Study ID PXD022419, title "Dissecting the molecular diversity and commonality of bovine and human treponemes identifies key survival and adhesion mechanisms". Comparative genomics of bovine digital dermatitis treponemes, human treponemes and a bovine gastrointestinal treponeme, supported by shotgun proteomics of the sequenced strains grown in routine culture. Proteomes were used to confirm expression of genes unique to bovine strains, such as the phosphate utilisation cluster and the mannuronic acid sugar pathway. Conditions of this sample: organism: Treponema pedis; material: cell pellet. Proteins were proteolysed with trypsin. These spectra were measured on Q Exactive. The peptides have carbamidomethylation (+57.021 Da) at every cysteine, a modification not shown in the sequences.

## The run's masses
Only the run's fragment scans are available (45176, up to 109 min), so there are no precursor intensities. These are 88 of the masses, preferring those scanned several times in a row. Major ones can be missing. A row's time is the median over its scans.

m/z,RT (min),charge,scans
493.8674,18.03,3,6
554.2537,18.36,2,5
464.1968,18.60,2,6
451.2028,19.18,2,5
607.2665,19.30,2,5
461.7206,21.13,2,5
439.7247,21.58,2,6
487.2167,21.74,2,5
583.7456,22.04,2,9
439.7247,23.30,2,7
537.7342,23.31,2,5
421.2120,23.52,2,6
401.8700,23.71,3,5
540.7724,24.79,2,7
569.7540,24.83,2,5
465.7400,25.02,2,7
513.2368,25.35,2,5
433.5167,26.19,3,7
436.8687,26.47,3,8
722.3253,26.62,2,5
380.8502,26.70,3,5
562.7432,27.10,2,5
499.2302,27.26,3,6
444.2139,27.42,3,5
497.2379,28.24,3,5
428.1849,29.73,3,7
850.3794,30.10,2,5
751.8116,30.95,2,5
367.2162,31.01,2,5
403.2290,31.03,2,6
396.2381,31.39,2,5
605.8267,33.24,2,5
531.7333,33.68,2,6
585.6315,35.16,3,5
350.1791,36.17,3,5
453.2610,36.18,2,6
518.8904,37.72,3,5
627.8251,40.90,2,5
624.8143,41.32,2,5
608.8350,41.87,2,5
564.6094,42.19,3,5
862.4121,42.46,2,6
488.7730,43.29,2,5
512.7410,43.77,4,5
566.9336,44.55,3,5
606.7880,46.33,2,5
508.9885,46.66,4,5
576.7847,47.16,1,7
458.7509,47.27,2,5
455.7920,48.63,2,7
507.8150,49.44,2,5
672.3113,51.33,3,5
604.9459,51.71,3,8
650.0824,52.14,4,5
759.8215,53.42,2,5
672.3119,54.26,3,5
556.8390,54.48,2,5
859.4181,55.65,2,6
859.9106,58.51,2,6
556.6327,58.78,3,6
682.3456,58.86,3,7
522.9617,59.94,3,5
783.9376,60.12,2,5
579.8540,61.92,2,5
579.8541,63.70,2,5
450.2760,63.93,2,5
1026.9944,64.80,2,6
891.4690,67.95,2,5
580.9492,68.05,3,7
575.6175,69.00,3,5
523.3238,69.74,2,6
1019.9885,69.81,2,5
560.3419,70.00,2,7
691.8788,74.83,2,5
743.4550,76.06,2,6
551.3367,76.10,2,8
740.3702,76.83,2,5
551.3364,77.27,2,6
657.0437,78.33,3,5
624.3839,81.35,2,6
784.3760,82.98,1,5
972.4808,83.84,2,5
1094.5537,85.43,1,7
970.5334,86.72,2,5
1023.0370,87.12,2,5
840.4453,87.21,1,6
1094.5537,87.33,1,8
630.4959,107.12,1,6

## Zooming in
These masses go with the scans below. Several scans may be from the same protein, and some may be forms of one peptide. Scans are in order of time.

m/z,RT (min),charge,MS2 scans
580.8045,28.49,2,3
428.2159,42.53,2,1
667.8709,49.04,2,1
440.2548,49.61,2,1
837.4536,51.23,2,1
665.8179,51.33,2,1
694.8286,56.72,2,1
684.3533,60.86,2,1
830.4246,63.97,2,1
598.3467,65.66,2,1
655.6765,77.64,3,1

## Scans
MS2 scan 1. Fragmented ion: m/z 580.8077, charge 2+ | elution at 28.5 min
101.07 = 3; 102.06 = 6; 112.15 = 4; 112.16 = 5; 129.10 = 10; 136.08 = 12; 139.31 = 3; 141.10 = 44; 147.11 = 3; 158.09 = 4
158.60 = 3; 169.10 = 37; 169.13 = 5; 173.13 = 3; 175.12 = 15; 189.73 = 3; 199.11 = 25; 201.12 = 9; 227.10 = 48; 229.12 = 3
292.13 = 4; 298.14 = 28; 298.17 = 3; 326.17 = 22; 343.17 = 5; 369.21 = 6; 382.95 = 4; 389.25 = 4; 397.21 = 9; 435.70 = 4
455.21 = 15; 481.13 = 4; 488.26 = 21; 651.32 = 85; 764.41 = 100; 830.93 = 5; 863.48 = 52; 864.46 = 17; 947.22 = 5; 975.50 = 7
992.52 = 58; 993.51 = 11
Peak labels:
764.41 y_6
651.32 y_5
992.52 y_8
863.48 y_7
227.10 PE internal
141.10 a_2
169.10 b_2
298.14 b_3
199.11 PE-CO internal
326.17 PEV internal
488.26 y_4
175.12 y_1
136.08 immonium Y
201.12 EV-CO internal
397.21 b_4
102.06 immonium E
369.21 a_4
343.17 y_3-NH3
292.13 YQ internal
158.09 y_1-NH3
229.12 EV internal
101.07 immonium Q
Rank 1: APEVIYQQGR
ID confidence: 99%
Source protein: Uncharacterized protein (TPE_1131, S5ZM22, Treponema pedis)

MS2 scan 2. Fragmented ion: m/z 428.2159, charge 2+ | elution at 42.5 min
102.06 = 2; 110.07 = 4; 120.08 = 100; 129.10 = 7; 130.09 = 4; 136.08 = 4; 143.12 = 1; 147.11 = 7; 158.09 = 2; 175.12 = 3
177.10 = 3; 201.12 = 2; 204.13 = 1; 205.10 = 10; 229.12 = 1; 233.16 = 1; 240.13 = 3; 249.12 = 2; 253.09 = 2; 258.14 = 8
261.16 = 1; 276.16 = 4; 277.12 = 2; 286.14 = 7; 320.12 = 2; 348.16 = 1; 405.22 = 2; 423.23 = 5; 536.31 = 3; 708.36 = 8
Peak labels:
120.08 immonium F
205.10 b_2
708.36 y_6
258.14 y_2-H2O
147.11 y_1
129.10 y_1-H2O
286.14 GDL internal
423.23 y_3
276.16 y_2
130.09 y_1-NH3
536.31 y_4
177.10 a_2
320.12 b_3
405.22 y_3-H2O
102.06 immonium E
249.12 FE-CO internal
201.12 DL-CO internal
277.12 FE internal
233.16 LF-CO internal
261.16 LF internal
229.12 DL internal
Rank 1: FGDLFEK
ID confidence: 99%
Source protein: V-type ATP synthase beta chain (atpB, S5ZK73, Treponema pedis)

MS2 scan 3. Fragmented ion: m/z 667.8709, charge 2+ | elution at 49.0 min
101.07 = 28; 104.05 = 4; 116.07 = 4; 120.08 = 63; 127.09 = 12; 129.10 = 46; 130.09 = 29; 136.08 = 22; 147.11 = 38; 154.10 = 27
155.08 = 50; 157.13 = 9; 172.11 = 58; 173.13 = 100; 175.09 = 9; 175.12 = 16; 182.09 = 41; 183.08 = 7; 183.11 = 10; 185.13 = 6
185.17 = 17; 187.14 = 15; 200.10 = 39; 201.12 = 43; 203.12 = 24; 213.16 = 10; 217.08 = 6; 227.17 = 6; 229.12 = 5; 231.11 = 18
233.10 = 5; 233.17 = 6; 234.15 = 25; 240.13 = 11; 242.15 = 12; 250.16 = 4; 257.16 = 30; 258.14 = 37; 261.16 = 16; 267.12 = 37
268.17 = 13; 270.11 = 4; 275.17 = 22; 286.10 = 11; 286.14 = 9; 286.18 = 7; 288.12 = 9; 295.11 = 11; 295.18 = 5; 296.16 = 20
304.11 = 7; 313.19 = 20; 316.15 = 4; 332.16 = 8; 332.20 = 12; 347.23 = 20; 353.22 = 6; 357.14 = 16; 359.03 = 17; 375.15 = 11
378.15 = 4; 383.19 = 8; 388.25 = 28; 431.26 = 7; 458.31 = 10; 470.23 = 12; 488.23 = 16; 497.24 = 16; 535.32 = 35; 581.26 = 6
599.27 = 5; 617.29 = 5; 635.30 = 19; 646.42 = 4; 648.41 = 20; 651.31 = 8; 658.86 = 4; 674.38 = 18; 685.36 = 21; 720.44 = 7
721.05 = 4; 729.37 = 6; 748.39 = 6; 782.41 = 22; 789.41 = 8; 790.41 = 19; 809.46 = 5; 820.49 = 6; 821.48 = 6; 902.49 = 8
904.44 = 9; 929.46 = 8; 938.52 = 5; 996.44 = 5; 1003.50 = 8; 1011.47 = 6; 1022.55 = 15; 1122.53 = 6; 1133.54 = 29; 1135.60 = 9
Peak labels:
120.08 immonium F
172.11 a_2
129.10 y_1-H2O
182.09 b_2-H2O
200.10 b_2
147.11 y_1
258.14 y_2-NH3
535.32 y_4
257.16 y_2-H2O
130.09 y_1-NH3
101.07 a_1
388.25 y_3
275.17 y_2
782.41 b_8-H2O
296.16 b_3-NH3
313.19 b_3
648.41 y_5
497.24 b_5-H2O
1022.55 y_9
268.17 TAL-H2O internal
332.20 ALF internal
375.15 SDTA internal
286.10 SDT-H2O internal
288.12 DTA internal
929.46 b_9-H2O
383.19 b_4-NH3
183.08 b_2-NH3
286.18 TAL internal
304.11 SDT internal
820.49 y_7
599.27 b_6-NH3
295.18 b_3-H2O
270.11 DTA-H2O internal
658.86 precursor-H2O(2+)
Rank 1: QALSDTALFLQK
ID confidence: 99%
Source protein: Uncharacterized protein (TPE_1131, S5ZM22, Treponema pedis)
Probable second peptide in the scan: SLDDLDSEGIIR (2+), giving y_1 175.12, b_2 201.12, b_3 316.15, y_4 458.31, y_6 674.38, y_7 789.41, y_8 902.49

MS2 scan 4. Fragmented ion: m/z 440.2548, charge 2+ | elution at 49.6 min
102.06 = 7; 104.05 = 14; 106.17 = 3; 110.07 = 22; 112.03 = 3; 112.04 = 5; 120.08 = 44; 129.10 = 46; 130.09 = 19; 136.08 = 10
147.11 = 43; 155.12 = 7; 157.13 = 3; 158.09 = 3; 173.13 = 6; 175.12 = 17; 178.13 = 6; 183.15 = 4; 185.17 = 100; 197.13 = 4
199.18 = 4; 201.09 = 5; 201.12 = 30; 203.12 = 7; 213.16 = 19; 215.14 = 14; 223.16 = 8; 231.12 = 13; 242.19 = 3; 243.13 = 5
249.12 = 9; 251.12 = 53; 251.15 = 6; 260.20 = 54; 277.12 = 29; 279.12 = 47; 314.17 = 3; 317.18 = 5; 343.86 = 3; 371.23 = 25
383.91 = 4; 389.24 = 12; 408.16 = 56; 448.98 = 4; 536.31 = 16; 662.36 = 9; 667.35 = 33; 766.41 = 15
Peak labels:
185.17 a_2
408.16 MFE internal
260.20 y_2
251.12 MF-CO internal
279.12 MF internal
129.10 y_1-H2O
120.08 immonium F
147.11 y_1
667.35 y_5
277.12 FE internal
371.23 y_3-H2O
130.09 y_1-NH3
213.16 b_2
536.31 y_4
766.41 y_6
104.05 immonium M
215.14 EL-CO internal
231.12 VM internal
389.24 y_3
249.12 FE-CO internal
203.12 VM-CO internal
102.06 immonium E
243.13 EL internal
242.19 y_2-H2O
Rank 1: LVMFELK
ID confidence: 99%
Source protein: Uncharacterized protein (TPE_1131, S5ZM22, Treponema pedis)

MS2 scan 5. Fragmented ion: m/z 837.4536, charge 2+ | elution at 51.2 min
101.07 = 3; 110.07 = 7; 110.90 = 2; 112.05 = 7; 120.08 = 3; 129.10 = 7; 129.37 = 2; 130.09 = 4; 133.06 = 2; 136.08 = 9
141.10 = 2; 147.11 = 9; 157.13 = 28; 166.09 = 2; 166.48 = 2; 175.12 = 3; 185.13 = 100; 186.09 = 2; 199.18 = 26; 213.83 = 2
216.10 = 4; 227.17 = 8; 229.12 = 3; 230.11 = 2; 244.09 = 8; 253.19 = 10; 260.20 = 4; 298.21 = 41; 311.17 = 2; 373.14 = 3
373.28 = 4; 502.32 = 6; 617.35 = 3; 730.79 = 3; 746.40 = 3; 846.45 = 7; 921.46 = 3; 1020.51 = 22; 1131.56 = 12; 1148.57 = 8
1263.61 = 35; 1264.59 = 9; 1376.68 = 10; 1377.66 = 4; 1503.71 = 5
Peak labels:
185.13 b_2
298.21 b_3
1263.61 y_11
157.13 a_2
199.18 LI-CO internal
1131.56 y_10-NH3
1376.68 y_12
147.11 y_1
244.09 DQ internal
227.17 LI internal
1148.57 y_10
129.10 y_1-H2O
502.32 y_4
373.28 y_3
130.09 y_1-NH3
260.20 y_2
216.10 QS internal
101.07 immonium Q
373.14 QDE internal
229.12 ID internal
617.35 y_5
230.11 TQ internal
Rank 1: IALIDQSSTQDELLK
ID confidence: 99%
Source protein: Uncharacterized protein (TPE_1131, S5ZM22, Treponema pedis)

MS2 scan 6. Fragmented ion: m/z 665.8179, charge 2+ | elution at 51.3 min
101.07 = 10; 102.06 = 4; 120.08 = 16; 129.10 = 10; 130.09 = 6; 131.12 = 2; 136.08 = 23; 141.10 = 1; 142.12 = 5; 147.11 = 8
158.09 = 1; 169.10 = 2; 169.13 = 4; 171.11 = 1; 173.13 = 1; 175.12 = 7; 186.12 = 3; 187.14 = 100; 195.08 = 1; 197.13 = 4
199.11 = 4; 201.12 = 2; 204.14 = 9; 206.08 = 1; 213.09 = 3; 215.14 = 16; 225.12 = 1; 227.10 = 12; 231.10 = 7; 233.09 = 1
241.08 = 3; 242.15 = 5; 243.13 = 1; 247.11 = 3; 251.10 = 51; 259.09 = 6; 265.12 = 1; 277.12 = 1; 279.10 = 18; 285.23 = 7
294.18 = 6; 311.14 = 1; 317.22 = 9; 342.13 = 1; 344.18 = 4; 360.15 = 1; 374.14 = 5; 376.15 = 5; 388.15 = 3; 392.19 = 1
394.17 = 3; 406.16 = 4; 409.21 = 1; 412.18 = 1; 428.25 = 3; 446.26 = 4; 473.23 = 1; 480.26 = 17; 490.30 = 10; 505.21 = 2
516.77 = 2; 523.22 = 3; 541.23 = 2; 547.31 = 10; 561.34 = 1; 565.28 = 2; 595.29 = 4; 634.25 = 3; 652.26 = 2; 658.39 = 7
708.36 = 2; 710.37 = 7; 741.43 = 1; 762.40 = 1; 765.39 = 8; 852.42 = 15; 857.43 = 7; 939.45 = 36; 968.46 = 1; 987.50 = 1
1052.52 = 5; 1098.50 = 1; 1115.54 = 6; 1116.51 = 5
Peak labels:
251.10 a_2
939.45 y_9
136.08 immonium Y
279.10 b_2
480.26 y_4
852.42 y_8
765.39 y_7
175.12 y_1
1052.52 y_10
595.29 y_5
708.36 y_6
392.19 b_3
409.21 y_3
158.09 y_1-NH3
Rank 1: DYLSSGLDAYAR
ID confidence: 99%
Source protein: Uncharacterized protein (TPE_1131, S5ZM22, Treponema pedis)
Probable second peptide in the scan: TIEEFYTELGK (2+), giving y_1 147.11, y_2 204.14, b_2 215.14, y_3 317.22, b_3 344.18, y_4 446.26, b_4 473.23, y_5 547.31

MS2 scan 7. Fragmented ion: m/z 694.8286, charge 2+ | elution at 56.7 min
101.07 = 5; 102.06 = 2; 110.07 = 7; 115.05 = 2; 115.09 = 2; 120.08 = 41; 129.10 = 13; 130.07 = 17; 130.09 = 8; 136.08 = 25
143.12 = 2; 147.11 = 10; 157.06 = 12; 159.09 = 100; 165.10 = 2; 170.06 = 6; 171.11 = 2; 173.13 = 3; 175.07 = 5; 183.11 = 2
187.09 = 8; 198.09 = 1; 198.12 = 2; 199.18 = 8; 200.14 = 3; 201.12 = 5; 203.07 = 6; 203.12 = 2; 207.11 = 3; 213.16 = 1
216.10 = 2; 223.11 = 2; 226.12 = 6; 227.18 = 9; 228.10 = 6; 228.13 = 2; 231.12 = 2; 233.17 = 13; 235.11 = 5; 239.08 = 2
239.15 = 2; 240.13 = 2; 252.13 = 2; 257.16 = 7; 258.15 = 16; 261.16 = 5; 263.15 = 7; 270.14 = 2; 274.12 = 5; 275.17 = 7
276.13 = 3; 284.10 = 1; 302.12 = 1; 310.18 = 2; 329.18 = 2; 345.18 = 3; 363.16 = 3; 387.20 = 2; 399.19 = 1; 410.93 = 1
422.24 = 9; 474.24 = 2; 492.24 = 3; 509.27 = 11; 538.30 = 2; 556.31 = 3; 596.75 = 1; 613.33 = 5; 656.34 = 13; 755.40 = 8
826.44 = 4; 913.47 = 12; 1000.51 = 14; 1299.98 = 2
Peak labels:
159.09 immonium W
120.08 immonium F
258.15 y_2-NH3
1000.51 y_9
656.34 y_5
129.10 y_1-H2O
913.47 y_8
509.27 y_4
147.11 y_1
422.24 y_3
755.40 y_6
130.09 y_1-NH3
275.17 y_2
257.16 y_2-H2O
203.07 b_2
274.12 WS internal
101.07 immonium Q
175.07 a_2
235.11 FS internal
826.44 y_7
345.18 SSAV internal
207.11 FS-CO internal
492.24 y_4-NH3
276.13 FQ internal
143.12 AV-CO internal
171.11 AV internal
302.12 DW internal
Rank 1: SDWSSAVFSFQK
ID confidence: 99%
Source protein: Uncharacterized protein (TPE_1131, S5ZM22, Treponema pedis)

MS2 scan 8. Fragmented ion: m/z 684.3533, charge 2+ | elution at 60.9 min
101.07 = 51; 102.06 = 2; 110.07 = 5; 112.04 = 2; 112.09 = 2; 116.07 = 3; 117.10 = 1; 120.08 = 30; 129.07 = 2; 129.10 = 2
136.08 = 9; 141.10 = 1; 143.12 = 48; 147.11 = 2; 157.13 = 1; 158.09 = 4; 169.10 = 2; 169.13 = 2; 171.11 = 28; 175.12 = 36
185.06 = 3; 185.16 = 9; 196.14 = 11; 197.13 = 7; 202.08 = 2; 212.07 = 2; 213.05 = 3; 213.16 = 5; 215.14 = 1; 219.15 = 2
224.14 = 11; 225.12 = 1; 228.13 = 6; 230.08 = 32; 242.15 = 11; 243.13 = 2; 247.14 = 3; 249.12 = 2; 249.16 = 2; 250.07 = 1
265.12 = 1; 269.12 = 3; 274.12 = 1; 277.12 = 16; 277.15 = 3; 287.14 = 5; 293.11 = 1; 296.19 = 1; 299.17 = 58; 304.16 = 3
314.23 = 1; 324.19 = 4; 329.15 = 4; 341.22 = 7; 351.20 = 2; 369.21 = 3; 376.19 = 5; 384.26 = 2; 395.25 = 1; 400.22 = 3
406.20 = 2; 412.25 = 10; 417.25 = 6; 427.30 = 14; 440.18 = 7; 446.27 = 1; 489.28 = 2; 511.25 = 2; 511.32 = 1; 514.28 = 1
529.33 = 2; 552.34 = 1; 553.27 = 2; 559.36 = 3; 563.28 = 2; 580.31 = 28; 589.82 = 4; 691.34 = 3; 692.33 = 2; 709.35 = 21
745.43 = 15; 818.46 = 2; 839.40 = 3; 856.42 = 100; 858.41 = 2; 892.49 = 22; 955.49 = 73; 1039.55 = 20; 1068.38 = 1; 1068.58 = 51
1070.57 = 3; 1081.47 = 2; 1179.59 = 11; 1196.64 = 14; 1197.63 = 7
Peak labels:
175.12 y_1
230.08 b_2
120.08 immonium F
892.49 y_8
1039.55 y_9
745.43 y_7
329.15 b_3
158.09 y_1-NH3
559.36 y_5
213.05 b_2-NH3
202.08 a_2
212.07 b_2-H2O
112.09 immonium R-NH3
102.06 immonium E
446.27 y_4
Rank 1: DNVFFGEITAVR
ID confidence: 99%
Source protein: V-type ATP synthase beta chain (atpB, S5ZK73, Treponema pedis)
Probable second peptide in the scan: AVQLVFEYLER (2+), giving b_2 171.11, b_3 299.17, y_2 304.16, b_4 412.25, y_3 417.25, b_5 511.32, y_4 580.31, y_5 709.35, y_6 856.42, y_7 955.49, y_8 1068.58

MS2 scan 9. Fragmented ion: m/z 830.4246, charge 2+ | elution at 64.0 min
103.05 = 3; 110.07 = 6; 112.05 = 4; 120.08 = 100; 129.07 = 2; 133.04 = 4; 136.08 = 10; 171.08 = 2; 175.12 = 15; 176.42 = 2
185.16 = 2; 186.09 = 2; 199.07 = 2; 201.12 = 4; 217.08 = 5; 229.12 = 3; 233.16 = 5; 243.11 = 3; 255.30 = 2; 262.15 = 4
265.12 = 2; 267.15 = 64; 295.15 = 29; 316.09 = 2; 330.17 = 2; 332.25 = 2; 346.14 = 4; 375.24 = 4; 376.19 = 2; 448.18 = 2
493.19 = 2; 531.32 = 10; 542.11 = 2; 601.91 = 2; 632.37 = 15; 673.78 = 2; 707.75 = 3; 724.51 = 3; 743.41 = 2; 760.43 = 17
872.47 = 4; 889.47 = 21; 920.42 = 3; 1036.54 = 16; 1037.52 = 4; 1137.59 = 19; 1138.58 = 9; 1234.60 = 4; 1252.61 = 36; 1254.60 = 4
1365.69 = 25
Peak labels:
120.08 immonium F
267.15 a_2
1252.61 y_11
295.15 b_2
1365.69 y_12
889.47 y_8
1137.59 y_10
760.43 y_7
1036.54 y_9
632.37 y_6
175.12 y_1
531.32 y_5
217.08 DT internal
1234.60 y_11-H2O
262.15 y_2
201.12 LS internal
375.24 y_3
229.12 ID internal
743.41 y_7-NH3
330.17 IDT internal
199.07 DT-H2O internal
Rank 1: FFIDTFEQTGVLSR
ID confidence: 99%
Source protein: V-type ATP synthase beta chain (atpB, S5ZK73, Treponema pedis)

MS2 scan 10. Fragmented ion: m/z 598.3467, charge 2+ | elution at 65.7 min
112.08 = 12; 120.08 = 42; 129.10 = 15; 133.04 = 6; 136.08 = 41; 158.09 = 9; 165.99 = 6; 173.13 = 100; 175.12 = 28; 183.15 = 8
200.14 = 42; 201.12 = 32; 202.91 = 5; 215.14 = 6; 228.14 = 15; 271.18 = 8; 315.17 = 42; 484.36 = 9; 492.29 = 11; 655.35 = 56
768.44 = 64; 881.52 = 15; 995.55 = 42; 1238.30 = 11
Peak labels:
173.13 a_2
768.44 y_6
655.35 y_5
315.17 b_3
120.08 immonium F
200.14 IN-CO internal
136.08 immonium Y
201.12 b_2
175.12 y_1
881.52 y_7
228.14 IN internal
492.29 y_4
158.09 y_1-NH3
271.18 y_2-NH3
Rank 1: SINILYGFLR
ID confidence: 99%
Source protein: Uncharacterized protein (TPE_1131, S5ZM22, Treponema pedis)

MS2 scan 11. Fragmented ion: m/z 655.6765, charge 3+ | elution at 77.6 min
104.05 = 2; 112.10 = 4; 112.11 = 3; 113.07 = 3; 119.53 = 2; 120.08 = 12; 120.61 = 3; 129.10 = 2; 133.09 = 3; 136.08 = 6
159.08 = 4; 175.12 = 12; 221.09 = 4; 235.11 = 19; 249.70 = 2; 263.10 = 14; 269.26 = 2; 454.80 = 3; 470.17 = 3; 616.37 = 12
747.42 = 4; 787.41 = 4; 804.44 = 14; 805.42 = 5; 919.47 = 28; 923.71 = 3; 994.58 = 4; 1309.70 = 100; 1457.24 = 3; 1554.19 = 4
Peak labels:
919.47 y_8
235.11 a_2
804.44 y_7
263.10 b_2
120.08 immonium F
175.12 y_1
616.37 y_5
787.41 y_7-NH3
747.42 y_6
159.08 TG internal
104.05 immonium M
Rank 1: DFIQTGISAIDGMNTLIR
ID confidence: 90%
Source protein: V-type ATP synthase beta chain (atpB, S5ZK73, Treponema pedis)

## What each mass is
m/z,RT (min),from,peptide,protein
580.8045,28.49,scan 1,APEVIYQQGR,Uncharacterized protein (S5ZM22)
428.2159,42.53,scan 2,FGDLFEK,atpB
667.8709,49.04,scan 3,QALSDTALFLQK,Uncharacterized protein (S5ZM22)
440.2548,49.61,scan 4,LVMFELK,Uncharacterized protein (S5ZM22)
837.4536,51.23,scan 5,IALIDQSSTQDELLK,Uncharacterized protein (S5ZM22)
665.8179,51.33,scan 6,DYLSSGLDAYAR,Uncharacterized protein (S5ZM22)
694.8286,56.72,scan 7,SDWSSAVFSFQK,Uncharacterized protein (S5ZM22)
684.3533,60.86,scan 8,DNVFFGEITAVR,atpB
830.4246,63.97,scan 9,FFIDTFEQTGVLSR,atpB
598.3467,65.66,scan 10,SINILYGFLR,Uncharacterized protein (S5ZM22)
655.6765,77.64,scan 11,DFIQTGISAIDGMNTLIR,atpB

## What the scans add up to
- Scans 1, 3, 4, 5, 6, 7 and 10: 7 peptides of Uncharacterized protein (TPE_1131, S5ZM22, Treponema pedis). These scans cover residues 24-47, 75-86, 93-102, 113-122, 174-188 and 252-258 of its 319 residues.
- Scans 2, 8, 9 and 11: 4 peptides of V-type ATP synthase beta chain (atpB, S5ZK73, Treponema pedis). These scans cover residues 23-34, 127-144, 194-207 and 405-411 of its 493 residues.